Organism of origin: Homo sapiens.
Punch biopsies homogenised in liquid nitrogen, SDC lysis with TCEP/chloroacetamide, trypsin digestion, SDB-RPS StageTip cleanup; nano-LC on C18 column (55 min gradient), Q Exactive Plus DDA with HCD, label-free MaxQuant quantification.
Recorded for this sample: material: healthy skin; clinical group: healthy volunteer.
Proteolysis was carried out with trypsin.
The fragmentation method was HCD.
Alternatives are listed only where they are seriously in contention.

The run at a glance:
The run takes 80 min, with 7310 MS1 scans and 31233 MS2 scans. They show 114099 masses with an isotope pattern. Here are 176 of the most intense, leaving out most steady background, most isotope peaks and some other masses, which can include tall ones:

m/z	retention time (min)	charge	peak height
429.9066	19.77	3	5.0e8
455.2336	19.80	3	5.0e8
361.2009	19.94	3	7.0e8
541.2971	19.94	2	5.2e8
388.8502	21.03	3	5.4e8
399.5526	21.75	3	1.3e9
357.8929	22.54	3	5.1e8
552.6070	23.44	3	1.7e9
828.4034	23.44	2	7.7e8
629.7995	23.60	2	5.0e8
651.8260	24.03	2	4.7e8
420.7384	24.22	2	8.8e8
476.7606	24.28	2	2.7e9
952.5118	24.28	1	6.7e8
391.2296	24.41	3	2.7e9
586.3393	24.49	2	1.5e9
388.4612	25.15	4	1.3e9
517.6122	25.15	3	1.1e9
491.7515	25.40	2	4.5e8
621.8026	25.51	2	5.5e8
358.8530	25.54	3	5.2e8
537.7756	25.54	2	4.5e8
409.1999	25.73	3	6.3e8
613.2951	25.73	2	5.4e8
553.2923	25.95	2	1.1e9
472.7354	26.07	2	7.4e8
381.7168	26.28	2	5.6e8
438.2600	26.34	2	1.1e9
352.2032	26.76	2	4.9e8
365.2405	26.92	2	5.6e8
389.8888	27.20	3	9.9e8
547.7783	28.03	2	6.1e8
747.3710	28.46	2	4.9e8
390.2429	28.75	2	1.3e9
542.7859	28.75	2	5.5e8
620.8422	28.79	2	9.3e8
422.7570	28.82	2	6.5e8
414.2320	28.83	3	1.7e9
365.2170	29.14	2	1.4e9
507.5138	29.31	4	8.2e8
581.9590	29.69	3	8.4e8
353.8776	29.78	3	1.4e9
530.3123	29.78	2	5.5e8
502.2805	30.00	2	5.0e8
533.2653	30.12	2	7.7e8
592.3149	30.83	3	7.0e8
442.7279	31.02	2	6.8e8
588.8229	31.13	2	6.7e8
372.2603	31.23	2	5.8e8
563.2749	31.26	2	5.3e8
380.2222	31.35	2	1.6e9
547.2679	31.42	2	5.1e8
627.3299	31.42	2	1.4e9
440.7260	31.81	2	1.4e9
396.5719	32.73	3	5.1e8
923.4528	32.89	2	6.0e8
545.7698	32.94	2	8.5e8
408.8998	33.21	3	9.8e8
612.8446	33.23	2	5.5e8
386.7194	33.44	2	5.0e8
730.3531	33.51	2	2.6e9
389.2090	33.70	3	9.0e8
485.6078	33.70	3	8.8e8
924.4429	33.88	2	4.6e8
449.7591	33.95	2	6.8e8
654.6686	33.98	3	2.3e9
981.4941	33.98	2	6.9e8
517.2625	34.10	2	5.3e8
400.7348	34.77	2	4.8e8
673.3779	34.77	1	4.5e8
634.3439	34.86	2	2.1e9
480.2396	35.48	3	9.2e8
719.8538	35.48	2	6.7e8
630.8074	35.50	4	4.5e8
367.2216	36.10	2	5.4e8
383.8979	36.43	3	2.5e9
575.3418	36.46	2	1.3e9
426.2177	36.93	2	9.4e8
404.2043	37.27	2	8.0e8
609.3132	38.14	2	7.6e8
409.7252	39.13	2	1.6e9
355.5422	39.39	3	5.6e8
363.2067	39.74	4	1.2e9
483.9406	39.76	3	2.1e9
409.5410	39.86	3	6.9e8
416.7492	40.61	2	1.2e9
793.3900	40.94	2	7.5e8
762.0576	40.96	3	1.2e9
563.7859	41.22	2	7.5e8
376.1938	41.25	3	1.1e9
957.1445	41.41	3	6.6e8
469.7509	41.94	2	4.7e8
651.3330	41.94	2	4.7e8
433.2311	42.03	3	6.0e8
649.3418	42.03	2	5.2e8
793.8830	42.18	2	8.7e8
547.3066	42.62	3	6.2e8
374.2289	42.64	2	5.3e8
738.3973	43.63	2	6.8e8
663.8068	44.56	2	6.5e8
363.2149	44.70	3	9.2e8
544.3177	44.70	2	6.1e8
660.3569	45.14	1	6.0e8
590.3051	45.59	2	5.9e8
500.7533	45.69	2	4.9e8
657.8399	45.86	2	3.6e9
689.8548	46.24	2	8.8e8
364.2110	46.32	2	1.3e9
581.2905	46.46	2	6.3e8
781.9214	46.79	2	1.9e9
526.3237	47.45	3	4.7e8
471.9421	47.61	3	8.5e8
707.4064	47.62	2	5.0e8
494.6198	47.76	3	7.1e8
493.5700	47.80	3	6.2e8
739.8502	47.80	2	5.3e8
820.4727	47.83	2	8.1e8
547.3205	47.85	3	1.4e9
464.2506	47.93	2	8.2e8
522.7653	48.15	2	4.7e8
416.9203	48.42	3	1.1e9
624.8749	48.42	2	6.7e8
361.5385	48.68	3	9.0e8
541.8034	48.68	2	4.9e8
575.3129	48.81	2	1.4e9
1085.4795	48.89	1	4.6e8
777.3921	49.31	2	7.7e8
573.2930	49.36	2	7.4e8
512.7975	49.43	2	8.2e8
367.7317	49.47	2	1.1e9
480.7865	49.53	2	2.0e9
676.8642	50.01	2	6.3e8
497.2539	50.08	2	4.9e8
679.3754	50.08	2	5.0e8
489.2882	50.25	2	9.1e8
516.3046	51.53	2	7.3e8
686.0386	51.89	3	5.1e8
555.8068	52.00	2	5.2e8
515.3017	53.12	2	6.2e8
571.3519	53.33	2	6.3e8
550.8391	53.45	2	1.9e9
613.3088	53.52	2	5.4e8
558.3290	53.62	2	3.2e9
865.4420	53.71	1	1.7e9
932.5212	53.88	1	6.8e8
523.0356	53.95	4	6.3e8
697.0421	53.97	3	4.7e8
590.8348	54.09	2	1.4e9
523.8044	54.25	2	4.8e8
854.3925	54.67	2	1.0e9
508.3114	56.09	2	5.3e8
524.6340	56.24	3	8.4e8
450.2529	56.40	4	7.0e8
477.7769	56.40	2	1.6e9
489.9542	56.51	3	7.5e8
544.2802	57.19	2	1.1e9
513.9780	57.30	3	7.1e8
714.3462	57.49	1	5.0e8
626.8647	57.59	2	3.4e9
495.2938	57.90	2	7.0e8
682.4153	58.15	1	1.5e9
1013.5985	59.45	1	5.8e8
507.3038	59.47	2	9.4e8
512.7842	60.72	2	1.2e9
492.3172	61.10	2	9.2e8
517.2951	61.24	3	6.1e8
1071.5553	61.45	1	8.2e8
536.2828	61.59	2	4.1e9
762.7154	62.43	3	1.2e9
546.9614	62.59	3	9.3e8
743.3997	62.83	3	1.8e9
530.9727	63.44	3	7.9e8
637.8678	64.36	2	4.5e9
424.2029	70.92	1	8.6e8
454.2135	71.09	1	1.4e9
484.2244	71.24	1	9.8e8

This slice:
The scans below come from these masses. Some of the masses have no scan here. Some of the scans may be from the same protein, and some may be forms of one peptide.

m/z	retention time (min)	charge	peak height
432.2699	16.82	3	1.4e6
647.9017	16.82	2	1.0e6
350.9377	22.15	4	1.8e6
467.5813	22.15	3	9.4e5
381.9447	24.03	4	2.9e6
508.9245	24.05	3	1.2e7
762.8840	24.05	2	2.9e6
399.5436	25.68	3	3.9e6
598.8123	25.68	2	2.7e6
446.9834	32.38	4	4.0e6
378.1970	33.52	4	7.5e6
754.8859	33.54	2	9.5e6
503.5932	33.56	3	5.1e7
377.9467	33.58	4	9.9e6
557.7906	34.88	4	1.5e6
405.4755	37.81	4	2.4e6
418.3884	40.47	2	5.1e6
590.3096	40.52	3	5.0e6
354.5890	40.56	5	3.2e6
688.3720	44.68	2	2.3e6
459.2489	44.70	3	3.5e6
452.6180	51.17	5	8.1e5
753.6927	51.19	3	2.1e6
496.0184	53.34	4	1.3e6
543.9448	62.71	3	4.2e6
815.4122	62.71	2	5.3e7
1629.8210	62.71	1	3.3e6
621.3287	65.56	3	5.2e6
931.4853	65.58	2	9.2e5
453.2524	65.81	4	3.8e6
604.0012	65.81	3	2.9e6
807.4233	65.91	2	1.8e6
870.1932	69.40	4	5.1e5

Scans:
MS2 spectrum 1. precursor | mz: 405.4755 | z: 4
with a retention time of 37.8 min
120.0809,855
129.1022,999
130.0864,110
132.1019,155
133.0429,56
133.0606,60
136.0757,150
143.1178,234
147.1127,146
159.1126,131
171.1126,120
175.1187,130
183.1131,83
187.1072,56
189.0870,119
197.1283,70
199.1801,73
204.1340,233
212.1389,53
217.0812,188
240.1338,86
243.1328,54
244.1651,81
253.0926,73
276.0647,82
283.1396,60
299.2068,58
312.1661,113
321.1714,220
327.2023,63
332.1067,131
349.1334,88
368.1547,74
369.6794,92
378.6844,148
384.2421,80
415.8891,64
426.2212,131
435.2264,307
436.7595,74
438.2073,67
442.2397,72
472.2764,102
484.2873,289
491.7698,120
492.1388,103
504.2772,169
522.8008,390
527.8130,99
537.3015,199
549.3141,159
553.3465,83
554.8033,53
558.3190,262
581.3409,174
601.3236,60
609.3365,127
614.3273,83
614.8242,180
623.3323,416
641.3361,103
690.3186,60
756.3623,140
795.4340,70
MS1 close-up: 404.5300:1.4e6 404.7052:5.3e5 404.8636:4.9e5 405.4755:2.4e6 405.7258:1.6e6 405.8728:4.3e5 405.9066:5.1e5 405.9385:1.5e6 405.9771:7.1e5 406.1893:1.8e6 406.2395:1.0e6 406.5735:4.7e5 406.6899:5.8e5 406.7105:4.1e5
Leading candidate: KAVEKPPQTEHIEL [0.90]
Protein: Liver carboxylesterase 1 (CES1, P23141)
Ions assigned:
m/z 132.1019: y1
m/z 299.2068: b3
m/z 327.2023: b6++
m/z 554.8033: b10++
m/z 623.3323: b11++
m/z 415.8891: b11+++
m/z 243.1328: y2-H2O
m/z 183.1131: b2-NH3
m/z 614.3273: b11-H2O++
m/z 614.8242: b11-NH3++
Probable second peptide in the scan: SEDC(+57.02)FILDHGKDGK [z=4] - y1 147.1127, y2 204.1340, b2 217.0812, b3 332.1067, b4 492.1388, y5 504.2772, y6 641.3361, y7 756.3623

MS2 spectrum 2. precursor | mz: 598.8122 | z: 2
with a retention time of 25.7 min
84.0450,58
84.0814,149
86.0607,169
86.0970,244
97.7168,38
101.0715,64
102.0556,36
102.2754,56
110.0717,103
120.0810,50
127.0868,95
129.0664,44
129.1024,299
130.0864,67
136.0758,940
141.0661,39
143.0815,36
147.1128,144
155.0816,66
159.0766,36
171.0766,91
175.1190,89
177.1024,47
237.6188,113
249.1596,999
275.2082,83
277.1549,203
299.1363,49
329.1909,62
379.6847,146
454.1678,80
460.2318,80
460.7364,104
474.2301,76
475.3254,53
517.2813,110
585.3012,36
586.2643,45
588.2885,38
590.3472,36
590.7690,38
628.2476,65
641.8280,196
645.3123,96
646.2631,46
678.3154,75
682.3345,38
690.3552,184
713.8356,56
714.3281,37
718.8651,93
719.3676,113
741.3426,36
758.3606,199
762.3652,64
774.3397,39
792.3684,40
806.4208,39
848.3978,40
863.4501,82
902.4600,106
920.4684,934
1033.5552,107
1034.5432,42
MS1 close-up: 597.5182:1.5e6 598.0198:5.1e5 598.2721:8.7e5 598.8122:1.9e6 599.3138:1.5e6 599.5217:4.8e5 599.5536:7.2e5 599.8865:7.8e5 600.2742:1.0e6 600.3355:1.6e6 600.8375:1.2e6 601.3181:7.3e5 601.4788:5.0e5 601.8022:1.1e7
Leading candidate: YLGGTDDTVKK [0.99]
Protein: Liver carboxylesterase 1 (CES1, P23141)
Ions assigned:
m/z 147.1128: y1
m/z 275.2082: y2
m/z 475.3254: y4
m/z 590.3472: y5
m/z 806.4208: y7
m/z 863.4501: y8
m/z 920.4684: y9
m/z 460.7364: y9++
m/z 1033.5552: y10
m/z 517.2813: y10++
m/z 277.1549: b2
m/z 129.1024: y1-H2O
m/z 130.0864: y1-NH3
m/z 902.4600: y9-H2O
m/z 474.2301: b5-H2O
m/z 249.1596: a2
m/z 141.0661: int GT-H2O
m/z 159.0766: int GT
m/z 84.0814: K-NH3 immonium
m/z 86.0970: L/I immonium
m/z 136.0758: Y immonium

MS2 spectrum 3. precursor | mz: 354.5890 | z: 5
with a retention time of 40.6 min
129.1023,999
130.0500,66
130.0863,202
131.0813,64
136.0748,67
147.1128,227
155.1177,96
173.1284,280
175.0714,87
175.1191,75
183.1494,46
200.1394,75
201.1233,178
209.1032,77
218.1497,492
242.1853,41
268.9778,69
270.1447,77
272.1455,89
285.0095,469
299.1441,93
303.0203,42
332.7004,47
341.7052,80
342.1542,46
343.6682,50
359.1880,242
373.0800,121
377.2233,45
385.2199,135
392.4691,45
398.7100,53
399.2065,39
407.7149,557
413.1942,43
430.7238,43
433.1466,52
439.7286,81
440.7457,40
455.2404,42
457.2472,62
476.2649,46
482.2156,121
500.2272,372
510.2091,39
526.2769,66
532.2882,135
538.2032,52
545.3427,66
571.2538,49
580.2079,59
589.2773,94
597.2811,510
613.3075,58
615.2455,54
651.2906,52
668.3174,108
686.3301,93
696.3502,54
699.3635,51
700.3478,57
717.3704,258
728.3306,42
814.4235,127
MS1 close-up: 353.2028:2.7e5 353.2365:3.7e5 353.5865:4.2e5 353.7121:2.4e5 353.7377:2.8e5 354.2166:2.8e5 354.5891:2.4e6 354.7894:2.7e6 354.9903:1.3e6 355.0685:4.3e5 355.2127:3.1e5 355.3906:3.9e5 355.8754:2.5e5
Leading candidate: DSAHGFLKVPPRMDAK [0.90]
Protein: Serotransferrin (TF, P02787)
Ions assigned:
m/z 147.1128: y1
m/z 218.1497: y2
m/z 717.3704: y6
m/z 359.1880: y6++
m/z 814.4235: y7
m/z 407.7149: y7++
m/z 272.1455: y7+++
m/z 457.2472: y8++
m/z 615.2455: b6
m/z 728.3306: b7
m/z 129.1023: y1-H2O
m/z 130.0863: y1-NH3
m/z 200.1394: y2-H2O
m/z 201.1233: y2-NH3
m/z 699.3635: y6-H2O
m/z 700.3478: y6-NH3
m/z 398.7100: y7-H2O++
m/z 399.2065: y7-NH3++
m/z 175.0714: a2
m/z 342.1542: int HGF
m/z 413.1942: int AHGF
m/z 455.2404: int HGFL
m/z 500.2272: int PRMD
m/z 597.2811: int PPRMD
m/z 668.3174: int PPRMDA

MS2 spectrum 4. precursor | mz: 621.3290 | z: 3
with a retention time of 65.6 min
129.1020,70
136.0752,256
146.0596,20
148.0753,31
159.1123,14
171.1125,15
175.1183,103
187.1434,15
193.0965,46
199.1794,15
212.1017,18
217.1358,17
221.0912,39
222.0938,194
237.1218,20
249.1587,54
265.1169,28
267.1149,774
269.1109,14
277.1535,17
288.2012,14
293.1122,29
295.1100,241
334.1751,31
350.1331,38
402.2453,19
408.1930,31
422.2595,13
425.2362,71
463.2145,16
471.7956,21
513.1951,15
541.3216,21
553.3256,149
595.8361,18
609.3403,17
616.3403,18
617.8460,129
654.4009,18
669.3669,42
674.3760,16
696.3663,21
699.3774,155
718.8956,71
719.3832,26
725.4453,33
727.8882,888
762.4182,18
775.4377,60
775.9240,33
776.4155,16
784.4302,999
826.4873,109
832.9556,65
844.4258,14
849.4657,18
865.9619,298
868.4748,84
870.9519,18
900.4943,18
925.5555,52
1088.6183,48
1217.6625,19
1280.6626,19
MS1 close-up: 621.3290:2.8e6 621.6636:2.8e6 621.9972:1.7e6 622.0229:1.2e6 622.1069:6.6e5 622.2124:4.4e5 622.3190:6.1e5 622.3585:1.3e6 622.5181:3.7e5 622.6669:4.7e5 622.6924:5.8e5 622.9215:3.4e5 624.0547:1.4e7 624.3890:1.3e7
Leading candidate: MYLGYEYVTAIRNLR [0.99]
Protein: Serotransferrin (TF, P02787)
Ions assigned:
m/z 175.1183: y1
m/z 288.2012: y2
m/z 402.2453: y3
m/z 422.2595: y7++
m/z 471.7956: y8++
m/z 553.3256: y9++
m/z 617.8460: y10++
m/z 699.3774: y11++
m/z 727.8882: y12++
m/z 784.4302: y13++
m/z 865.9619: y14++
m/z 295.1100: b2
m/z 408.1930: b3
m/z 844.4258: b14++
m/z 541.3216: y4-NH3
m/z 654.4009: y5-NH3
m/z 725.4453: y6-NH3
m/z 826.4873: y7-NH3
m/z 925.5555: y8-NH3
m/z 1088.6183: y9-NH3
m/z 1217.6625: y10-NH3
m/z 775.9240: y13-NH3++
m/z 267.1149: a2
m/z 171.1125: int LG
m/z 193.0965: int GY-CO
m/z 221.0912: int GY
m/z 249.1587: int YL-CO
m/z 265.1169: int YE-CO
m/z 277.1535: int YL
m/z 293.1122: int YE
m/z 334.1751: int YLG
m/z 350.1331: int GYE
m/z 463.2145: int LGYE
m/z 513.1951: int GYEY
m/z 136.0752: Y immonium

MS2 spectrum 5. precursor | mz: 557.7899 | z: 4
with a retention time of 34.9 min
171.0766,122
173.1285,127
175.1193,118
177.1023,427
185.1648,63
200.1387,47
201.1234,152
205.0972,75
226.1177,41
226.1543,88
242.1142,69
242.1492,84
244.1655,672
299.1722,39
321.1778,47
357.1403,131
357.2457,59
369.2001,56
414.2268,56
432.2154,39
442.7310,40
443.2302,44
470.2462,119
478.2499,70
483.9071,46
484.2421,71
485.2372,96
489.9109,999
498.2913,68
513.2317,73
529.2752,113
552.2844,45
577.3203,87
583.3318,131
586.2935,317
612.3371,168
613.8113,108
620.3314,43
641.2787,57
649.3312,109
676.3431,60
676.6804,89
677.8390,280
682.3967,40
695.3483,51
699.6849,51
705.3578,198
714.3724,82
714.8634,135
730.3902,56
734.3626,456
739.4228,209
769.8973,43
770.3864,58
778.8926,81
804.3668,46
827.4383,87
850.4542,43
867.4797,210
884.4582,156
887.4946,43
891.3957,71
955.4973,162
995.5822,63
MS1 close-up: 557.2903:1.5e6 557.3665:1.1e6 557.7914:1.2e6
Leading candidate: ISGGNDKQGFPMKQGVLTHGR via the M+1 peak [0.85] or something else [0.15]
Protein: Small ribosomal subunit protein eS6 (RPS6, P62753)
Ions assigned:
m/z 175.1193: y1
m/z 369.2001: y3
m/z 470.2462: y4
m/z 583.3318: y5
m/z 682.3967: y6
m/z 739.4228: y7
m/z 867.4797: y8
m/z 995.5822: y9
m/z 498.2913: y9++
m/z 612.3371: y11++
m/z 676.3431: y19+++
m/z 705.3578: y20+++
m/z 201.1234: b2
m/z 850.4542: y8-NH3
m/z 769.8973: y14-NH3++
m/z 173.1285: a2
m/z 676.6804: y19+++ isotope

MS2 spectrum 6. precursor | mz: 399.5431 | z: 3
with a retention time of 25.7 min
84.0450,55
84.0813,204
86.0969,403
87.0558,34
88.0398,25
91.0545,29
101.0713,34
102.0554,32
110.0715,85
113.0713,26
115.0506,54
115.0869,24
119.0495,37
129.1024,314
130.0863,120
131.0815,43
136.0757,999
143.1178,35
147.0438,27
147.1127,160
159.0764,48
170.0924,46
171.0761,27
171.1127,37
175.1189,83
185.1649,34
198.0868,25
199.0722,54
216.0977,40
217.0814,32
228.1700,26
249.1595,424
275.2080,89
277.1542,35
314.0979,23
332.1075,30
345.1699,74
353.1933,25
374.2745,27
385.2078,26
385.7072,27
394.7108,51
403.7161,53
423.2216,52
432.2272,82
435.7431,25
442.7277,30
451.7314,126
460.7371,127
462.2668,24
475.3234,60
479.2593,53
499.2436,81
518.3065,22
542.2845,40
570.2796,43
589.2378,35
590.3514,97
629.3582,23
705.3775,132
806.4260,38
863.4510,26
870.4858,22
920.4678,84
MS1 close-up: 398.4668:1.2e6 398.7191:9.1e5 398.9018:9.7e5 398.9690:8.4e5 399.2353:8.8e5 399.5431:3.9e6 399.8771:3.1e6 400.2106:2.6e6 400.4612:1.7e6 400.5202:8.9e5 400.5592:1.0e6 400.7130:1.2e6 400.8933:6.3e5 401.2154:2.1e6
The same neutral mass as scan 2, in a different charge state and at about the same time. Shared peaks include scan 2's y1, y2, y4, y5, y7, y8, y9 and y9++.
Leading candidate: YLGGTDDTVKK [0.99]
Protein: Liver carboxylesterase 1 (CES1, P23141)
Ions assigned:
m/z 147.1127: y1
m/z 275.2080: y2
m/z 374.2745: y3
m/z 475.3234: y4
m/z 590.3514: y5
m/z 705.3775: y6
m/z 353.1933: y6++
m/z 806.4260: y7
m/z 403.7161: y7++
m/z 863.4510: y8
m/z 432.2272: y8++
m/z 920.4678: y9
m/z 460.7371: y9++
m/z 277.1542: b2
m/z 129.1024: y1-H2O
m/z 130.0863: y1-NH3
m/z 394.7108: y7-H2O++
m/z 423.2216: y8-H2O++
m/z 451.7314: y9-H2O++
m/z 249.1595: a2
m/z 87.0558: int GG-CO
m/z 115.0506: int GG
m/z 131.0815: int GT-CO
m/z 143.1178: int LG-CO
m/z 159.0764: int GT
m/z 171.1127: int LG
m/z 198.0868: int GGT-H2O
m/z 199.0722: int TD-H2O
m/z 216.0977: int GGT
m/z 217.0814: int TD
m/z 228.1700: int VK
m/z 314.0979: int TDD-H2O
m/z 332.1075: int TDD
m/z 84.0813: K-NH3 immonium
m/z 86.0969: L/I immonium
m/z 88.0398: D immonium
m/z 136.0757: Y immonium

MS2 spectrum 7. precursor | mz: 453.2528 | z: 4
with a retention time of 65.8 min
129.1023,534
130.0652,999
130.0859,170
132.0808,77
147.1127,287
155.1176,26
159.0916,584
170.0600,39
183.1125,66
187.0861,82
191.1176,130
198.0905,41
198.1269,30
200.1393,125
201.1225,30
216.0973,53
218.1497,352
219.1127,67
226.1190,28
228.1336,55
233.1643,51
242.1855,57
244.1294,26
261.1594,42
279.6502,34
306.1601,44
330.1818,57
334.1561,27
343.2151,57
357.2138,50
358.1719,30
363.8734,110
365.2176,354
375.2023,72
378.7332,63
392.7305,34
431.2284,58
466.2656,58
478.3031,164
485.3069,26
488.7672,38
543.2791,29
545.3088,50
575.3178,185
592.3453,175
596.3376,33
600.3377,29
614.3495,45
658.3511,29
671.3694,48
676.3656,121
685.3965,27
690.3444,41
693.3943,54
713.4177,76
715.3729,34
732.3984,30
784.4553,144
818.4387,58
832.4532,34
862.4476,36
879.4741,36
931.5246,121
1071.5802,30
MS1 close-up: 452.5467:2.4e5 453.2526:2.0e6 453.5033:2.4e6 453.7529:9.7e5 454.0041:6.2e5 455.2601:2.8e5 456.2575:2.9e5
Leading candidate: LKDKEVAFWTNLFAK [0.99]
Protein: Liver carboxylesterase 1 (CES1, P23141)
Ions assigned:
m/z 147.1127: y1
m/z 218.1497: y2
m/z 365.2176: y3
m/z 183.1125: y3++
m/z 478.3031: y4
m/z 592.3453: y5
m/z 693.3943: y6
m/z 879.4741: y7
m/z 242.1855: b2
m/z 357.2138: b3
m/z 485.3069: b4
m/z 614.3495: b5
m/z 713.4177: b6
m/z 784.4553: b7
m/z 392.7305: b7++
m/z 931.5246: b8
m/z 466.2656: b8++
m/z 129.1023: y1-H2O
m/z 130.0859: y1-NH3
m/z 200.1393: y2-H2O
m/z 201.1225: y2-NH3
m/z 575.3178: y5-NH3
m/z 676.3656: y6-NH3
m/z 862.4476: y7-NH3
m/z 596.3376: b5-H2O
m/z 191.1176: int AF-CO
m/z 216.0973: int TN
m/z 219.1127: int AF
m/z 228.1336: int NL
m/z 233.1643: int LF-CO
m/z 244.1294: int KD
m/z 261.1594: int LF
m/z 306.1601: int FW-CO
m/z 334.1561: int FW
m/z 375.2023: int NLF
m/z 159.0916: W immonium

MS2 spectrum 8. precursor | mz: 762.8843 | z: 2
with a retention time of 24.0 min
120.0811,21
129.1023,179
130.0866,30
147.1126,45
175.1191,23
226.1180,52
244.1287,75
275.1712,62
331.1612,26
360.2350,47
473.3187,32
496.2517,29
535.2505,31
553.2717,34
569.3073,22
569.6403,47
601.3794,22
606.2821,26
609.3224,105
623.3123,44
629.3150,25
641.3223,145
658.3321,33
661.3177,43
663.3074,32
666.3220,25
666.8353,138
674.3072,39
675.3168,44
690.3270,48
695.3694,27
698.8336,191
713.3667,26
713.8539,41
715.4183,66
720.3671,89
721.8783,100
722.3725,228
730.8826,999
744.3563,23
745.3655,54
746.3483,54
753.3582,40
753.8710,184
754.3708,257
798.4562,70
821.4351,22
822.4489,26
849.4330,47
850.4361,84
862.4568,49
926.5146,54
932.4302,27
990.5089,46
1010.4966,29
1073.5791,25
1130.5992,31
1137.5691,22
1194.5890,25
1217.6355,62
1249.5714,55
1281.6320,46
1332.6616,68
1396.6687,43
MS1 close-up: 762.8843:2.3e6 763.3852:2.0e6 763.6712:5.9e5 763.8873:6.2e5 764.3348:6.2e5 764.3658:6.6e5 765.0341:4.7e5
Leading candidate: KDSGFQM(+15.99)NQLRGK [0.99]
Protein: Serotransferrin (TF, P02787)
Ions assigned:
m/z 147.1126: y1
m/z 360.2350: y3
m/z 473.3187: y4
m/z 601.3794: y5
m/z 715.4183: y6
m/z 862.4568: y7
m/z 990.5089: y8
m/z 1137.5691: y9
m/z 1194.5890: y10
m/z 1281.6320: y11
m/z 641.3223: y11++
m/z 1396.6687: y12
m/z 698.8336: y12++
m/z 244.1287: b2
m/z 331.1612: b3
m/z 535.2505: b5
m/z 663.3074: b6
m/z 661.3177: b11++
m/z 129.1023: y1-H2O
m/z 130.0866: y1-NH3
m/z 798.4562: y7-CH4SO
m/z 926.5146: y8-CH4SO
m/z 1073.5791: y9-CH4SO
m/z 1130.5992: y10-CH4SO
m/z 1217.6355: y11-CH4SO
m/z 609.3224: y11-CH4SO++
m/z 1332.6616: y12-CH4SO
m/z 666.8353: y12-CH4SO++
m/z 690.3270: y12-NH3++
m/z 226.1180: b2-H2O
m/z 746.3483: b7-CH4SO
m/z 730.8826: precursor-CH4SO++
m/z 753.8710: precursor-H2O++
m/z 754.3708: precursor-NH3++
m/z 120.0811: F immonium

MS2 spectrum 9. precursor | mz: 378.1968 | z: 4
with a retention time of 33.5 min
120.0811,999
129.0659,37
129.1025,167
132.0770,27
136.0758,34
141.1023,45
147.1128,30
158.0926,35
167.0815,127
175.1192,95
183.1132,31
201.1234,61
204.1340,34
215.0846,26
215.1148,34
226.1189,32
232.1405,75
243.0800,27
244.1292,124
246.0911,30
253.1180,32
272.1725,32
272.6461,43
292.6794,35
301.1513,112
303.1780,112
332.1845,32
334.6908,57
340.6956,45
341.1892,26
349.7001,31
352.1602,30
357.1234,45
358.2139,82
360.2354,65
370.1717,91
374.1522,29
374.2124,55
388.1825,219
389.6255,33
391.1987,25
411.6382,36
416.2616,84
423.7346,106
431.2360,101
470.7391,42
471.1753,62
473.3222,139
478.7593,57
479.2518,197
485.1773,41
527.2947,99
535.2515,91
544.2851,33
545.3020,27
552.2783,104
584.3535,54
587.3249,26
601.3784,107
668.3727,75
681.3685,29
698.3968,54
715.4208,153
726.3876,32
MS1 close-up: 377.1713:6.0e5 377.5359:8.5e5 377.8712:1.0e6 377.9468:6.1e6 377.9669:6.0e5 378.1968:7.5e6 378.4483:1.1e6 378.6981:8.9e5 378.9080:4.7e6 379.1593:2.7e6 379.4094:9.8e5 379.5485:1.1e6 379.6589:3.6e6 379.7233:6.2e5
Leading candidate: KDSGFQMNQLRGK via the M+1 peak [0.99]
Protein: Serotransferrin (TF, P02787)
Ions assigned:
m/z 147.1128: y1
m/z 204.1340: y2
m/z 360.2354: y3
m/z 473.3222: y4
m/z 601.3784: y5
m/z 715.4208: y6
m/z 358.2139: y6++
m/z 423.7346: y7++
m/z 244.1292: b2
m/z 388.1825: b4
m/z 535.2515: b5
m/z 129.1025: y1-H2O
m/z 584.3535: y5-NH3
m/z 292.6794: y5-NH3++
m/z 698.3968: y6-NH3
m/z 349.7001: y6-NH3++
m/z 479.2518: y8-NH3++
m/z 226.1189: b2-H2O
m/z 370.1717: b4-H2O
m/z 246.0911: int MN
m/z 374.1522: int QMN
m/z 120.0811: F immonium

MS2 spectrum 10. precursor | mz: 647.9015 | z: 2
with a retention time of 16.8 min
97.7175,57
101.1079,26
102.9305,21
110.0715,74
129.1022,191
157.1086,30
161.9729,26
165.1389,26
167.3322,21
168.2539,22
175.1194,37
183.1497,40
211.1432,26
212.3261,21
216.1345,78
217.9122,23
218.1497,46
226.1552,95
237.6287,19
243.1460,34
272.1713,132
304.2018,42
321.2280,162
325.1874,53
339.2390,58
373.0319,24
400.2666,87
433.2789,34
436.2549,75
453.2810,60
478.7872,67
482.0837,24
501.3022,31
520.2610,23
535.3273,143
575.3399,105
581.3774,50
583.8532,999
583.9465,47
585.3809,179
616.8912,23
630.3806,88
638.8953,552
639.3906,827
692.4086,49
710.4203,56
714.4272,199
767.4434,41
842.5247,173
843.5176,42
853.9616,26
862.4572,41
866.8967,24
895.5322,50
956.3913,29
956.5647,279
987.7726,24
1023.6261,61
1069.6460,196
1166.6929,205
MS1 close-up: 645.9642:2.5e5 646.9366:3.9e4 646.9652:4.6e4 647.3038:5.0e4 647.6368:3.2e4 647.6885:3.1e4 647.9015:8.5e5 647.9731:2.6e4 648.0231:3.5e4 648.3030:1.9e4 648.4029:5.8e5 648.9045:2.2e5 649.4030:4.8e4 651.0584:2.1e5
Leading candidate: KPLNKEGKKPR [0.99]
Protein: Small ribosomal subunit protein eS6 (RPS6, P62753)
Ions assigned:
m/z 175.1194: y1
m/z 272.1713: y2
m/z 400.2666: y3
m/z 585.3809: y5
m/z 714.4272: y6
m/z 842.5247: y7
m/z 956.5647: y8
m/z 478.7872: y8++
m/z 1069.6460: y9
m/z 535.3273: y9++
m/z 1166.6929: y10
m/z 583.8532: y10++
m/z 226.1552: b2
m/z 339.2390: b3
m/z 453.2810: b4
m/z 581.3774: b5
m/z 710.4203: b6
m/z 767.4434: b7
m/z 895.5322: b8
m/z 1023.6261: b9
m/z 157.1086: y1-H2O
m/z 575.3399: y10-NH3++
m/z 321.2280: b3-H2O
m/z 436.2549: b4-NH3
m/z 692.4086: b6-H2O
m/z 101.1079: a1
m/z 638.8953: precursor-H2O++
m/z 639.3906: precursor-NH3++
m/z 183.1497: int PL-CO
m/z 211.1432: int PL
m/z 243.1460: int NK
m/z 325.1874: int PLN

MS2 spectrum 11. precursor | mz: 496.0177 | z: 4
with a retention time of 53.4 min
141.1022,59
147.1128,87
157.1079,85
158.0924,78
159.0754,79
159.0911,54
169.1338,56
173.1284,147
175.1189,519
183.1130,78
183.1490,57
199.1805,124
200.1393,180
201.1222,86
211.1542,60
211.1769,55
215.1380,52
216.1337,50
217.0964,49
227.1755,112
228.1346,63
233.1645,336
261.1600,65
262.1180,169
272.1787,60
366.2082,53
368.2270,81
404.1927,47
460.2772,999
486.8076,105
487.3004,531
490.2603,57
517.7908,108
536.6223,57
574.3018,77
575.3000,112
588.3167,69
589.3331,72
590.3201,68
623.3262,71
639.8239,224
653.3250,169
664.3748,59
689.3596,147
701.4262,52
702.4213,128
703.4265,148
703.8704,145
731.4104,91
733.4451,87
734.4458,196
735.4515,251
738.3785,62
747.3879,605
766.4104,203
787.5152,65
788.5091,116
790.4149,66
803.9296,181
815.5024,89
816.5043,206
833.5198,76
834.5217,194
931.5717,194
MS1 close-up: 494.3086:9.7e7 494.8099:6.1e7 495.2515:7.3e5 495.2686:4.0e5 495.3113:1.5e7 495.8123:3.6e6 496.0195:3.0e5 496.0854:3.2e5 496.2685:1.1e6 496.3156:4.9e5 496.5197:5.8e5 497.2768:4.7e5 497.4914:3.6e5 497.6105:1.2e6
Leading candidate: LFNLSKEDDVRQYVVR [0.99]
Protein: Small ribosomal subunit protein eS6 (RPS6, P62753)
Ions assigned:
m/z 175.1189: y1
m/z 664.3748: y5
m/z 460.2772: y7++
m/z 517.7908: y8++
m/z 575.3000: y9++
m/z 639.8239: y10++
m/z 703.8704: y11++
m/z 747.3879: y12++
m/z 803.9296: y13++
m/z 574.3018: y14+++
m/z 623.3262: y15+++
m/z 261.1600: b2
m/z 157.1079: y1-H2O
m/z 158.0924: y1-NH3
m/z 738.3785: y12-H2O++
m/z 233.1645: a2
m/z 173.1284: int LS-CO
m/z 183.1130: int LS-H2O
m/z 200.1393: int NL-CO
m/z 201.1222: int LS
m/z 216.1337: int SK
m/z 228.1346: int NL
m/z 262.1180: int FN

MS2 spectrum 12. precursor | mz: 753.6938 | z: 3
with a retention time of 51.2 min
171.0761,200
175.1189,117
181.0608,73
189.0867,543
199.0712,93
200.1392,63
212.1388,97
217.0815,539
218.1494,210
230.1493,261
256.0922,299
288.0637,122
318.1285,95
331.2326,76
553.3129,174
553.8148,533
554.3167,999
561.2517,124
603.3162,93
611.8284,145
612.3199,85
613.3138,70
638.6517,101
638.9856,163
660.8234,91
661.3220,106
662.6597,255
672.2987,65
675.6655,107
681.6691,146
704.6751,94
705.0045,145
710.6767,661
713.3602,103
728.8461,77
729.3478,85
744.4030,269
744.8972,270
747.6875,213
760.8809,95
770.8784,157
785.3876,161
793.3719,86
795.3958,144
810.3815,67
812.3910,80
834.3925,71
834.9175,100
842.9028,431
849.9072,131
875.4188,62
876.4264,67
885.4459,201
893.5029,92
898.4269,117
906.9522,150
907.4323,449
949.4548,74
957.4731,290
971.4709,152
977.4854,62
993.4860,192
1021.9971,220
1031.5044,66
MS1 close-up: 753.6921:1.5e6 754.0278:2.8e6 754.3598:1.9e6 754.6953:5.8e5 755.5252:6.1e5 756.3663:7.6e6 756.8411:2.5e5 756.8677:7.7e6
Leading candidate: SETKDLLFRDDTVC(+305.07)LAK [0.90]
Protein: Serotransferrin (TF, P02787)
Ions assigned:
m/z 218.1494: y2
m/z 331.2326: y3
m/z 793.3719: y11++
m/z 849.9072: y12++
m/z 907.4323: y13++
m/z 971.4709: y14++
m/z 1021.9971: y15++
m/z 681.6691: y15+++
m/z 217.0815: b2
m/z 318.1285: b3
m/z 561.2517: b5
m/z 603.3162: b10++
m/z 660.8234: b11++
m/z 760.8809: b13++
m/z 200.1392: y2-H2O
m/z 898.4269: y13-H2O++
m/z 199.0712: b2-H2O
m/z 189.0867: a2
m/z 747.6875: precursor-H2O+++
m/z 661.3220: b11++ isotope

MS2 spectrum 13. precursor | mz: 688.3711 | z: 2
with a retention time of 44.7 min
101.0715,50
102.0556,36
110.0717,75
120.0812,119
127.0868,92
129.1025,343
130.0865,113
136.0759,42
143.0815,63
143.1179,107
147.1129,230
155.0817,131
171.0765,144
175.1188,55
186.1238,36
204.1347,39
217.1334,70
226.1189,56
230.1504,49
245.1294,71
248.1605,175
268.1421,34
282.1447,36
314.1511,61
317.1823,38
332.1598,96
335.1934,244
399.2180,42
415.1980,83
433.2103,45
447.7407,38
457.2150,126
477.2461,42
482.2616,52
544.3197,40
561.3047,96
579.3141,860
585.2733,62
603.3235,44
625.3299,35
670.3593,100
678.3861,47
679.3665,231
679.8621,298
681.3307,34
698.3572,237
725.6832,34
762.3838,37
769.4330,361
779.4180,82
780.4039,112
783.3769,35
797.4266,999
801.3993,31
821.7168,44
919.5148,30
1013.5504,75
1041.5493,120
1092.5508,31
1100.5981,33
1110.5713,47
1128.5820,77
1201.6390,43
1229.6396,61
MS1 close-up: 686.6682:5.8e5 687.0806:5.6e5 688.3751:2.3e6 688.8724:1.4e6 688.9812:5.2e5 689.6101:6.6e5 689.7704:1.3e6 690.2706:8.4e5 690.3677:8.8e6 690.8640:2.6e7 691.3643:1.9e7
Leading candidate: QRGDQLVPFSTK [0.99]
Protein: Transmembrane protein 43 (TMEM43, Q9BTV4)
Ions assigned:
m/z 147.1129: y1
m/z 248.1605: y2
m/z 335.1934: y3
m/z 482.2616: y4
m/z 579.3141: y5
m/z 678.3861: y6
m/z 919.5148: y8
m/z 457.2150: b4
m/z 585.2733: b5
m/z 698.3572: b6
m/z 797.4266: b7
m/z 399.2180: b7++
m/z 447.7407: b8++
m/z 1041.5493: b9
m/z 1128.5820: b10
m/z 1229.6396: b11
m/z 129.1025: y1-H2O
m/z 130.0865: y1-NH3
m/z 230.1504: y2-H2O
m/z 317.1823: y3-H2O
m/z 561.3047: y5-H2O
m/z 268.1421: b2-NH3
m/z 681.3307: b6-NH3
m/z 779.4180: b7-H2O
m/z 780.4039: b7-NH3
m/z 1110.5713: b10-H2O
m/z 101.0715: a1
m/z 670.3593: a6
m/z 769.4330: a7
m/z 1013.5504: a9
m/z 1201.6390: a11
m/z 679.3665: precursor-H2O++
m/z 679.8621: precursor-NH3++
m/z 217.1334: int PF-CO
m/z 245.1294: int PF
m/z 314.1511: int PFS-H2O
m/z 332.1598: int PFS
m/z 433.2103: int PFST
m/z 120.0812: F immonium

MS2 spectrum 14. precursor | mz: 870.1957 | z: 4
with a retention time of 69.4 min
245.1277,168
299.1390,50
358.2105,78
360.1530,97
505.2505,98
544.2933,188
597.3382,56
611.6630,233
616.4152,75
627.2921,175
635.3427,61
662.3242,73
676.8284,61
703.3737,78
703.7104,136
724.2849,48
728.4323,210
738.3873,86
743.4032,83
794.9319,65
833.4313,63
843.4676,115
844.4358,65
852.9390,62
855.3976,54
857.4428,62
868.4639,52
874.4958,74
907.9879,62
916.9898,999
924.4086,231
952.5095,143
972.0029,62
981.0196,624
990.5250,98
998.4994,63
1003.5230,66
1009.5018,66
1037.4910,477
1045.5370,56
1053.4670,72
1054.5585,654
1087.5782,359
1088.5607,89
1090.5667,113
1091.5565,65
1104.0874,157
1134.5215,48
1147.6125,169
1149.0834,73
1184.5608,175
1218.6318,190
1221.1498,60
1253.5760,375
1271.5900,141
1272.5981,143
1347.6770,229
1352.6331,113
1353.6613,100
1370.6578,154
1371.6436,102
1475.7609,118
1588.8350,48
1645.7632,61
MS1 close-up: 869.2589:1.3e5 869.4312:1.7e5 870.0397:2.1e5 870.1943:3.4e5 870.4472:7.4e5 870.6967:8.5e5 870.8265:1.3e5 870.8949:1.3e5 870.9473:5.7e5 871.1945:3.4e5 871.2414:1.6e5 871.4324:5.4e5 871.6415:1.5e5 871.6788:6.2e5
Leading candidate: TVIGDHGDELFSVFGAPFLKEGASEEEIRLSK [0.99]
Protein: Liver carboxylesterase 1 (CES1, P23141)
Ions assigned:
m/z 616.4152: y5
m/z 874.4958: y7
m/z 1090.5667: y9
m/z 1218.6318: y11
m/z 1347.6770: y12
m/z 1475.7609: y13
m/z 738.3873: y13++
m/z 1588.8350: y14
m/z 794.9319: y14++
m/z 868.4639: y15++
m/z 916.9898: y16++
m/z 611.6630: y16+++
m/z 952.5095: y17++
m/z 635.3427: y17+++
m/z 981.0196: y18++
m/z 1054.5585: y19++
m/z 703.3737: y19+++
m/z 1104.0874: y20++
m/z 1147.6125: y21++
m/z 1221.1498: y22++
m/z 924.4086: b9
m/z 1037.4910: b10
m/z 1184.5608: b11
m/z 1271.5900: b12
m/z 1370.6578: b13
m/z 728.4323: y6-NH3
m/z 907.9879: y16-H2O++
m/z 972.0029: y18-H2O++
m/z 1045.5370: y19-H2O++
m/z 662.3242: b7-H2O
m/z 1253.5760: b12-H2O
m/z 627.2921: b12-H2O++
m/z 1352.6331: b13-H2O
m/z 676.8284: b13-H2O++
m/z 245.1277: int PF
m/z 358.2105: int PFL
m/z 703.7104: y19+++ isotope
m/z 1272.5981: b12 isotope

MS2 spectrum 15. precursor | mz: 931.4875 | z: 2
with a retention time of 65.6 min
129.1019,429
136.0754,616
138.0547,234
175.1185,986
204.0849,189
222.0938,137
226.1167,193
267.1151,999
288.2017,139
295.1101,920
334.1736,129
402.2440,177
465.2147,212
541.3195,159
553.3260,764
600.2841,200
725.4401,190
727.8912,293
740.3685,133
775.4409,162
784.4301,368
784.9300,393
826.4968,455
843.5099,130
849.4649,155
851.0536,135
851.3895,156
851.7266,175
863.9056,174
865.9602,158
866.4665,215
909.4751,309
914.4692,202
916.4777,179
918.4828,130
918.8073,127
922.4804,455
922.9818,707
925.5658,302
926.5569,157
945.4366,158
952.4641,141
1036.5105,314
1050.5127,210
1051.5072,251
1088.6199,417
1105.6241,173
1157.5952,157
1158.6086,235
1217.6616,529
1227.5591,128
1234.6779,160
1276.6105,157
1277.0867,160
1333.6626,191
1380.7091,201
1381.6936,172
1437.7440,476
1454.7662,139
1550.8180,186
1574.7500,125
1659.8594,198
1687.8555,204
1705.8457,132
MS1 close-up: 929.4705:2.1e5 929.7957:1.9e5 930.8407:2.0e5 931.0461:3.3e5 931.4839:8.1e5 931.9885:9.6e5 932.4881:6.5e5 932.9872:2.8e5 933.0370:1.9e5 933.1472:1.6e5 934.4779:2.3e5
The same neutral mass as scan 4, in a different charge state and at about the same time. Recurring here: scan 4's b2, y1, y2, y3, y9++, y12++, y13++ and y14++.
Leading candidate: MYLGYEYVTAIRNLR [0.99]
Protein: Serotransferrin (TF, P02787)
Ions assigned:
m/z 175.1185: y1
m/z 288.2017: y2
m/z 402.2440: y3
m/z 843.5099: y7
m/z 553.3260: y9++
m/z 1234.6779: y10
m/z 1454.7662: y12
m/z 727.8912: y12++
m/z 784.4301: y13++
m/z 865.9602: y14++
m/z 295.1101: b2
m/z 465.2147: b4
m/z 1574.7500: b13
m/z 1687.8555: b14
m/z 541.3195: y4-NH3
m/z 725.4401: y6-NH3
m/z 1088.6199: y9-NH3
m/z 1217.6616: y10-NH3
m/z 1380.7091: y11-NH3
m/z 1437.7440: y12-NH3
m/z 1550.8180: y13-NH3
m/z 267.1151: a2
m/z 1659.8594: a14
m/z 922.4804: precursor-H2O++
m/z 334.1736: int YLG
m/z 136.0754: Y immonium
m/z 784.9300: y13++ isotope
m/z 866.4665: y14++ isotope
m/z 922.9818: precursor-H2O++ isotope

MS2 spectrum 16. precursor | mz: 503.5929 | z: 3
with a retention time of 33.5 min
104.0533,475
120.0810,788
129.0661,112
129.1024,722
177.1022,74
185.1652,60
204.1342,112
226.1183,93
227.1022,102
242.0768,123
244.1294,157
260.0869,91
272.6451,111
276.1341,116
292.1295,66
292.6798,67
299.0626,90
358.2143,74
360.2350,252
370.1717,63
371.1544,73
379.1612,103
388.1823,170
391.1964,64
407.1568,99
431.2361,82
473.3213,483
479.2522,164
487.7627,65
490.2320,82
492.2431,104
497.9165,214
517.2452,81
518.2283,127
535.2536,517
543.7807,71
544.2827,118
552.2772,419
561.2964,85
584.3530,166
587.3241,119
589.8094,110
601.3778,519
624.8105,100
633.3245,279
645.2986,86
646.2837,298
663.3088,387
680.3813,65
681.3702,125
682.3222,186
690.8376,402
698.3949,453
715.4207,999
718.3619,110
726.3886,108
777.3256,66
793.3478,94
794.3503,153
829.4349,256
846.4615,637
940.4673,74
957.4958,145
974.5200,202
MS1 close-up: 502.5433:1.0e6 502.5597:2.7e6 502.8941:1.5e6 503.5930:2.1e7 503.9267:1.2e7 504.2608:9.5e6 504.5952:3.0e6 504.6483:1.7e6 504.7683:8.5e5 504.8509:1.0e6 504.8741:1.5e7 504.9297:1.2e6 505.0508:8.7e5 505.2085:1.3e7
Compared with scan 8, this peptide measures about 16.00 Da lighter. The peaks in common include that scan's b2, b5, b6, y3, y4, y5 and y6. Moved by the same mass, divided by the ion's charge: scan 8's y7 to 846.4615, y8 to 974.5200, y11++ to 633.3245, y12++ to 690.8376.
Leading candidate: KDSGFQMNQLRGK [0.99]
Protein: Serotransferrin (TF, P02787)
Ions assigned:
m/z 204.1342: y2
m/z 360.2350: y3
m/z 473.3213: y4
m/z 601.3778: y5
m/z 715.4207: y6
m/z 358.2143: y6++
m/z 846.4615: y7
m/z 974.5200: y8
m/z 487.7627: y8++
m/z 561.2964: y9++
m/z 589.8094: y10++
m/z 633.3245: y11++
m/z 690.8376: y12++
m/z 244.1294: b2
m/z 388.1823: b4
m/z 535.2536: b5
m/z 663.3088: b6
m/z 794.3503: b7
m/z 129.1024: y1-H2O
m/z 584.3530: y5-NH3
m/z 292.6798: y5-NH3++
m/z 698.3949: y6-NH3
m/z 829.4349: y7-NH3
m/z 957.4958: y8-NH3
m/z 479.2522: y8-NH3++
m/z 624.8105: y11-NH3++
m/z 682.3222: y12-NH3++
m/z 226.1183: b2-H2O
m/z 227.1022: b2-NH3
m/z 370.1717: b4-H2O
m/z 371.1544: b4-NH3
m/z 517.2452: b5-H2O
m/z 518.2283: b5-NH3
m/z 645.2986: b6-H2O
m/z 646.2837: b6-NH3
m/z 777.3256: b7-NH3
m/z 497.9165: precursor-NH3+++
m/z 242.0768: int DSG-H2O
m/z 260.0869: int DSG
m/z 276.1341: int FQ
m/z 292.1295: int SGF
m/z 407.1568: int DSGF
m/z 104.0533: M immonium
m/z 120.0810: F immonium

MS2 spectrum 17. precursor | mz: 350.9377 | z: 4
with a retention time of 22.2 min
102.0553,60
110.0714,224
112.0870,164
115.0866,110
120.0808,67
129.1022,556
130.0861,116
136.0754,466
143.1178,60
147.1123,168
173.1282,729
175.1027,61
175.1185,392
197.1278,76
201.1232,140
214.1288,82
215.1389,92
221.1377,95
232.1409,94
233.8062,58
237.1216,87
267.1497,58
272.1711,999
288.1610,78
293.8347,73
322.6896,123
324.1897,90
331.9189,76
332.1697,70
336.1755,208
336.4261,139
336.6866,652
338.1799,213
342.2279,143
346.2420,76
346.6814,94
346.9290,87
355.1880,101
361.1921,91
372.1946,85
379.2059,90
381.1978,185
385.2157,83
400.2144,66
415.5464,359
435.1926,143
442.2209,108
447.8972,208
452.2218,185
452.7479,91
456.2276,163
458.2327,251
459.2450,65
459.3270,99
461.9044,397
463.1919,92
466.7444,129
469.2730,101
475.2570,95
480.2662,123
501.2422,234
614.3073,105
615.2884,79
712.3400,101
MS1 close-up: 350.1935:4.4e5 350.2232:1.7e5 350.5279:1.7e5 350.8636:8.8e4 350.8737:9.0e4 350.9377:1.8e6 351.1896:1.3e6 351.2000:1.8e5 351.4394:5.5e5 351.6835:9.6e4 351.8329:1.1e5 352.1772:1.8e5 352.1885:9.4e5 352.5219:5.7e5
Leading candidate: RGYRRPYNYR [0.99]
Protein: Y-box-binding protein 3 (YBX3, P16989)
Ions assigned:
m/z 175.1185: y1
m/z 338.1799: y2
m/z 452.2218: y3
m/z 615.2884: y4
m/z 712.3400: y5
m/z 415.5464: y9+++
m/z 214.1288: b2
m/z 267.1497: b4++
m/z 475.2570: b7++
m/z 355.1880: b8+++
m/z 435.1926: y3-NH3
m/z 614.3073: y9-NH3++
m/z 336.6866: b5-NH3++
m/z 385.2157: b6-NH3++
m/z 466.7444: b7-NH3++
m/z 346.6814: precursor-NH3++++
m/z 112.0870: R-NH3 immonium
m/z 136.0754: Y immonium
m/z 346.9290: precursor-NH3++++ isotope

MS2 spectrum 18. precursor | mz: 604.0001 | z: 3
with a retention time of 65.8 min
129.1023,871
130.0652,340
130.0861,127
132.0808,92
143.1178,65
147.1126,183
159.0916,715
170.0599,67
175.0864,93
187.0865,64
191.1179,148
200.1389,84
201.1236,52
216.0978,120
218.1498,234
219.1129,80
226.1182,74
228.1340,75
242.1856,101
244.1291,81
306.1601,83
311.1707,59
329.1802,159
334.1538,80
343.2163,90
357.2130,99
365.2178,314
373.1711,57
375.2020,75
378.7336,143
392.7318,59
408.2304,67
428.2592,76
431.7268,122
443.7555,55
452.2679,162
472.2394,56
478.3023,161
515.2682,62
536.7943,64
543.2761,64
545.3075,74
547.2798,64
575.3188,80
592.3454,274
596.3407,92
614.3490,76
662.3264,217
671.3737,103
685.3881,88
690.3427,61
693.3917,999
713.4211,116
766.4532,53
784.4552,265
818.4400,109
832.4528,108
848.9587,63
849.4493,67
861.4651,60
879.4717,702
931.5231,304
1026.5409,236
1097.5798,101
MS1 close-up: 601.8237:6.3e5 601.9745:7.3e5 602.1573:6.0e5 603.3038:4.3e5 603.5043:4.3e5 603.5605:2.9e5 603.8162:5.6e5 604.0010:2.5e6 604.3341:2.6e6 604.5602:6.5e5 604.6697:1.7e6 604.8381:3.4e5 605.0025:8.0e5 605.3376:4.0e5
The same neutral mass as scan 7, in a different charge state and at about the same time. The peaks in common include that scan's b8, y1, y2, y3, y4, y5, y6 and y7.
Leading candidate: LKDKEVAFWTNLFAK [0.99]
Protein: Liver carboxylesterase 1 (CES1, P23141)
Ions assigned:
m/z 147.1126: y1
m/z 218.1498: y2
m/z 365.2178: y3
m/z 478.3023: y4
m/z 592.3454: y5
m/z 693.3917: y6
m/z 879.4717: y7
m/z 1026.5409: y8
m/z 1097.5798: y9
m/z 848.9587: y14++
m/z 242.1856: b2
m/z 357.2130: b3
m/z 614.3490: b5
m/z 713.4211: b6
m/z 784.4552: b7
m/z 392.7318: b7++
m/z 931.5231: b8
m/z 832.4528: b14++
m/z 129.1023: y1-H2O
m/z 130.0861: y1-NH3
m/z 200.1389: y2-H2O
m/z 201.1236: y2-NH3
m/z 575.3188: y5-NH3
m/z 861.4651: y7-H2O
m/z 431.7268: y7-NH3++
m/z 596.3407: b5-H2O
m/z 191.1179: int AF-CO
m/z 216.0978: int TN
m/z 219.1129: int AF
m/z 228.1340: int NL
m/z 244.1291: int KD
m/z 306.1601: int FW-CO
m/z 311.1707: int TNL-H2O
m/z 329.1802: int TNL
m/z 334.1538: int FW
m/z 373.1711: int DKE
m/z 375.2020: int NLF
m/z 472.2394: int DKEV
m/z 159.0916: W immonium

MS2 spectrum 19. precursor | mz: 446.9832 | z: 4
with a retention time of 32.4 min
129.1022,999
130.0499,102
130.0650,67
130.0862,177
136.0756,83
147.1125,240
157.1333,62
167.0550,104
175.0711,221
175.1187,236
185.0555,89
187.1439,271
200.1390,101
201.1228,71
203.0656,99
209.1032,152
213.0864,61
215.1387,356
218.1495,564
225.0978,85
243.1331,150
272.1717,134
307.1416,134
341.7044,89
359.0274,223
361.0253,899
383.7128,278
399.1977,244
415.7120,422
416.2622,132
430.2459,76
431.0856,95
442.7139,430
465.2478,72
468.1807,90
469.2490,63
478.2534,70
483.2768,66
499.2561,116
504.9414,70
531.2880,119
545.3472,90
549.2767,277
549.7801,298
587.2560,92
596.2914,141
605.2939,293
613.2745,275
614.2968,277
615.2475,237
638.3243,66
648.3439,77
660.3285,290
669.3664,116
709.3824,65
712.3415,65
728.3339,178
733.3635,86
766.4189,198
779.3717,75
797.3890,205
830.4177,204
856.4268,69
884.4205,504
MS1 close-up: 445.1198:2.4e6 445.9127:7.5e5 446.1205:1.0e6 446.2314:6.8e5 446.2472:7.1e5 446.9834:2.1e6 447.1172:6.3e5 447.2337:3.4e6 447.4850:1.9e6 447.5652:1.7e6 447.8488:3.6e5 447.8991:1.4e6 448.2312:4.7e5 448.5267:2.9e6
Relative to scan 3, the neutral mass is about 16.00 Da heavier. Recurring here: that scan's b6, b7, y1 and y2. Shifted by that mass, divided by the ion's charge: scan 3's y6 to 733.3635, y7 to 830.4177, y7++ to 415.7120, y8++ to 465.2478.
Leading candidate: DSAHGFLKVPPRM(+15.99)DAK [0.99]
Protein: Serotransferrin (TF, P02787)
Ions assigned:
m/z 147.1125: y1
m/z 218.1495: y2
m/z 733.3635: y6
m/z 830.4177: y7
m/z 415.7120: y7++
m/z 465.2478: y8++
m/z 203.0656: b2
m/z 468.1807: b5
m/z 615.2475: b6
m/z 728.3339: b7
m/z 856.4268: b8
m/z 478.2534: b9++
m/z 129.1022: y1-H2O
m/z 130.0862: y1-NH3
m/z 200.1390: y2-H2O
m/z 201.1228: y2-NH3
m/z 669.3664: y6-CH4SO
m/z 766.4189: y7-CH4SO
m/z 383.7128: y7-CH4SO++
m/z 185.0555: b2-H2O
m/z 469.2490: b9-H2O++
m/z 175.0711: a2
m/z 587.2560: a6
m/z 613.2745: int PPRM(+15.99)D

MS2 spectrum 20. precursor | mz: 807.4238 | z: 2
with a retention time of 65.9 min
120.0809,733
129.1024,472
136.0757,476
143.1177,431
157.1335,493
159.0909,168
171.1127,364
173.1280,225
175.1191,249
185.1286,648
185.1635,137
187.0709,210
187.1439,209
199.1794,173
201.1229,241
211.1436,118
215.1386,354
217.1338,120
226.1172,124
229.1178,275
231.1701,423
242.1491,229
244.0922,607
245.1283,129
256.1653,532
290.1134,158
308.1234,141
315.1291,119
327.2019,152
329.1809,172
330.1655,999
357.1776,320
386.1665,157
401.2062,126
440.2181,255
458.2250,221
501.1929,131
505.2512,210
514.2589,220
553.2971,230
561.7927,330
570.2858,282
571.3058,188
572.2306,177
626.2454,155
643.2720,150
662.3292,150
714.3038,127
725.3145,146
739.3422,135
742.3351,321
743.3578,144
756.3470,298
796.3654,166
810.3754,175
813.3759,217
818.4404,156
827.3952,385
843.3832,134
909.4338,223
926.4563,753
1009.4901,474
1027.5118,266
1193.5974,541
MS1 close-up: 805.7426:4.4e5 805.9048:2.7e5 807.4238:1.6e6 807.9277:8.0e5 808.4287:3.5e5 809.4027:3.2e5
Leading candidate: AIAANEADAVTLDAGLV [0.99]
Protein: Serotransferrin (TF, P02787)
Ions assigned:
m/z 231.1701: y2
m/z 185.1286: b2
m/z 256.1653: b3
m/z 327.2019: b4
m/z 570.2858: b6
m/z 756.3470: b8
m/z 827.3952: b9
m/z 926.4563: b10
m/z 1027.5118: b11
m/z 909.4338: b10-NH3
m/z 1009.4901: b11-H2O
m/z 157.1335: a2
m/z 242.1491: int AGL
m/z 244.0922: int DAG
m/z 315.1291: int ANE
m/z 330.1655: int TLD
m/z 357.1776: int ADAV
m/z 386.1665: int AANE

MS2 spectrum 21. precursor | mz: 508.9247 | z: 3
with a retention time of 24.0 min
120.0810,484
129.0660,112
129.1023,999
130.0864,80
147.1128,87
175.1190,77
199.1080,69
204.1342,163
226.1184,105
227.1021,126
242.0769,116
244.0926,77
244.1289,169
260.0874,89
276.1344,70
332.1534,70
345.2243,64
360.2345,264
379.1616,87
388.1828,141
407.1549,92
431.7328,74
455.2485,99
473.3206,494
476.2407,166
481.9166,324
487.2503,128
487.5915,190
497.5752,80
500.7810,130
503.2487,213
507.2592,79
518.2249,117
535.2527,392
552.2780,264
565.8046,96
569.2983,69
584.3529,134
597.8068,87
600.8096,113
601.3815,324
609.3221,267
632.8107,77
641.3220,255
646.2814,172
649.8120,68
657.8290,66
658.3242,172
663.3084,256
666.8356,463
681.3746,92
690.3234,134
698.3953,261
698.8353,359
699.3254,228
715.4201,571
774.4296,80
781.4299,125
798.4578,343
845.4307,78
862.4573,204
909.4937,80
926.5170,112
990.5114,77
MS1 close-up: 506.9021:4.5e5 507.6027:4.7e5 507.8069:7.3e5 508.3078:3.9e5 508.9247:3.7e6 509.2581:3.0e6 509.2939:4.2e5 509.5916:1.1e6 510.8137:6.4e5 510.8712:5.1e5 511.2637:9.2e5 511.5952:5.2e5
The same neutral mass as scan 8, in a different charge state and at about the same time. Shared peaks include that scan's y3, y4, y5, y6, y7, y8, y11++ and y12++.
Leading candidate: KDSGFQM(+15.99)NQLRGK [0.99]
Protein: Serotransferrin (TF, P02787)
Ions assigned:
m/z 147.1128: y1
m/z 204.1342: y2
m/z 360.2345: y3
m/z 473.3206: y4
m/z 601.3815: y5
m/z 715.4201: y6
m/z 862.4573: y7
m/z 431.7328: y7++
m/z 990.5114: y8
m/z 569.2983: y9++
m/z 597.8068: y10++
m/z 641.3220: y11++
m/z 698.8353: y12++
m/z 244.1289: b2
m/z 388.1828: b4
m/z 535.2527: b5
m/z 663.3084: b6
m/z 129.1023: y1-H2O
m/z 130.0864: y1-NH3
m/z 584.3529: y5-NH3
m/z 698.3953: y6-NH3
m/z 798.4578: y7-CH4SO
m/z 845.4307: y7-NH3
m/z 926.5170: y8-CH4SO
m/z 487.2503: y8-NH3++
m/z 565.8046: y10-CH4SO++
m/z 609.3221: y11-CH4SO++
m/z 632.8107: y11-NH3++
m/z 666.8356: y12-CH4SO++
m/z 690.3234: y12-NH3++
m/z 226.1184: b2-H2O
m/z 227.1021: b2-NH3
m/z 518.2249: b5-NH3
m/z 646.2814: b6-NH3
m/z 507.2592: a5
m/z 487.5915: precursor-CH4SO+++
m/z 503.2487: precursor-NH3+++
m/z 242.0769: int DSG-H2O
m/z 260.0874: int DSG
m/z 276.1344: int FQ
m/z 407.1549: int DSGF
m/z 120.0810: F immonium

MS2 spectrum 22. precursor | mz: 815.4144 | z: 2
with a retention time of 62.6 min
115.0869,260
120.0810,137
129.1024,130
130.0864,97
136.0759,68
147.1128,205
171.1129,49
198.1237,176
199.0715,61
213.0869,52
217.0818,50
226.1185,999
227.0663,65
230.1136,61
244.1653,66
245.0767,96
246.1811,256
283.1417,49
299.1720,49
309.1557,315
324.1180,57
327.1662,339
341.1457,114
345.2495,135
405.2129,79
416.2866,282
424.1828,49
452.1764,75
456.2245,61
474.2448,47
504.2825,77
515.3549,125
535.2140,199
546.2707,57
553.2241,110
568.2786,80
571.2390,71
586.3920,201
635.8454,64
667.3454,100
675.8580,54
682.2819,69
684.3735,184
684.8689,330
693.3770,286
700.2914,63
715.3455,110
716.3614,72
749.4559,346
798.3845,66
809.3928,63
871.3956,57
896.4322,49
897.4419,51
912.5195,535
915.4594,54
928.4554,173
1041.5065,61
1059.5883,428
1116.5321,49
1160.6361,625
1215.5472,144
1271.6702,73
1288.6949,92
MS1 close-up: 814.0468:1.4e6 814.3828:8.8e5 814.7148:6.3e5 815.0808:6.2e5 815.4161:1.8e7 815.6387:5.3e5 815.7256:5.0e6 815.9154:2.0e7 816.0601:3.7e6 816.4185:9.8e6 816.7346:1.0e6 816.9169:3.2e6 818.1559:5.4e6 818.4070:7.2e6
Leading candidate: EDPQTFYYAVAVVK [0.99]
Protein: Serotransferrin (TF, P02787)
Ions assigned:
m/z 147.1128: y1
m/z 246.1811: y2
m/z 345.2495: y3
m/z 416.2866: y4
m/z 515.3549: y5
m/z 586.3920: y6
m/z 749.4559: y7
m/z 912.5195: y8
m/z 1059.5883: y9
m/z 1160.6361: y10
m/z 1288.6949: y11
m/z 693.3770: y12++
m/z 245.0767: b2
m/z 571.2390: b5
m/z 129.1024: y1-H2O
m/z 130.0864: y1-NH3
m/z 1271.6702: y11-NH3
m/z 635.8454: y11-H2O++
m/z 684.3735: y12-H2O++
m/z 684.8689: y12-NH3++
m/z 227.0663: b2-H2O
m/z 324.1180: b3-H2O
m/z 452.1764: b4-H2O
m/z 553.2241: b5-H2O
m/z 700.2914: b6-H2O
m/z 217.0818: a2
m/z 171.1129: int AV
m/z 198.1237: int PQ-CO
m/z 213.0869: int DP
m/z 226.1185: int PQ
m/z 230.1136: int QT
m/z 309.1557: int PQT-H2O
m/z 327.1662: int PQT
m/z 341.1457: int DPQ
m/z 405.2129: int YAVA
m/z 120.0810: F immonium
m/z 136.0759: Y immonium

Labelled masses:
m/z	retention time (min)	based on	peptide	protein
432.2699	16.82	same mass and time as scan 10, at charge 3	KPLNKEGKKPR	RPS6
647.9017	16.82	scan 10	KPLNKEGKKPR	RPS6
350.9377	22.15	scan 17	RGYRRPYNYR	YBX3
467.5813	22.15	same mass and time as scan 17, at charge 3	RGYRRPYNYR	YBX3
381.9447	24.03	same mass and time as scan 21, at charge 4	KDSGFQM(+15.99)NQLRGK	TF
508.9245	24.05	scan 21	KDSGFQM(+15.99)NQLRGK	TF
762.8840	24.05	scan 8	KDSGFQM(+15.99)NQLRGK	TF
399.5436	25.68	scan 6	YLGGTDDTVKK	CES1
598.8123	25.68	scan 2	YLGGTDDTVKK	CES1
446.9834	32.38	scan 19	DSAHGFLKVPPRM(+15.99)DAK	TF
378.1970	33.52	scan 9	KDSGFQMNQLRGK via the M+1 peak	TF
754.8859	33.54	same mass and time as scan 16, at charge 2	KDSGFQMNQLRGK	TF
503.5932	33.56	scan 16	KDSGFQMNQLRGK	TF
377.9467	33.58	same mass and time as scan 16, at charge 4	KDSGFQMNQLRGK	TF
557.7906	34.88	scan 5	ISGGNDKQGFPMKQGVLTHGR via the M+1 peak	RPS6
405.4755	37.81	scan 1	KAVEKPPQTEHIEL	CES1
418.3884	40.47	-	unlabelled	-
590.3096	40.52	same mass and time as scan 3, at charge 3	DSAHGFLKVPPRMDAK	TF
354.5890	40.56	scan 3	DSAHGFLKVPPRMDAK	TF
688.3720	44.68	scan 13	QRGDQLVPFSTK	TMEM43
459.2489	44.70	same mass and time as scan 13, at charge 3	QRGDQLVPFSTK	TMEM43
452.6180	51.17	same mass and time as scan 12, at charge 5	SETKDLLFRDDTVC(+305.07)LAK	TF
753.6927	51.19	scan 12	SETKDLLFRDDTVC(+305.07)LAK	TF
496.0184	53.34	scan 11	LFNLSKEDDVRQYVVR	RPS6
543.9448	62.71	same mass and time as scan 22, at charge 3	EDPQTFYYAVAVVK	TF
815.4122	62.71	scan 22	EDPQTFYYAVAVVK	TF
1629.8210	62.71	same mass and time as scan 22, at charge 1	EDPQTFYYAVAVVK	TF
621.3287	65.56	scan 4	MYLGYEYVTAIRNLR	TF
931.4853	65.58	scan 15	MYLGYEYVTAIRNLR	TF
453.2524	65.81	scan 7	LKDKEVAFWTNLFAK	CES1
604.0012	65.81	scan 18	LKDKEVAFWTNLFAK	CES1
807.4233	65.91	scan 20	AIAANEADAVTLDAGLV	TF
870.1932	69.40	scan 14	TVIGDHGDELFSVFGAPFLKEGASEEEIRLSK	CES1

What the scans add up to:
- Scans 1, 2, 6, 7, 14 and 18: 4 peptides of Liver carboxylesterase 1 (CES1, P23141). These scans cover residues 403-413, 463-494 and 539-567 of its 567 residues.
- Scans 3, 4, 8, 9, 12, 15, 16, 19, 20, 21 and 22: 6 peptides of Serotransferrin (TF, P02787). These scans cover residues 70-86, 108-134, 316-346 and 643-659 of its 698 residues.
- Scans 5, 10 and 11: 3 peptides of Small ribosomal subunit protein eS6 (RPS6, P62753). These scans cover residues 52-72 and 144-170 of its 249 residues.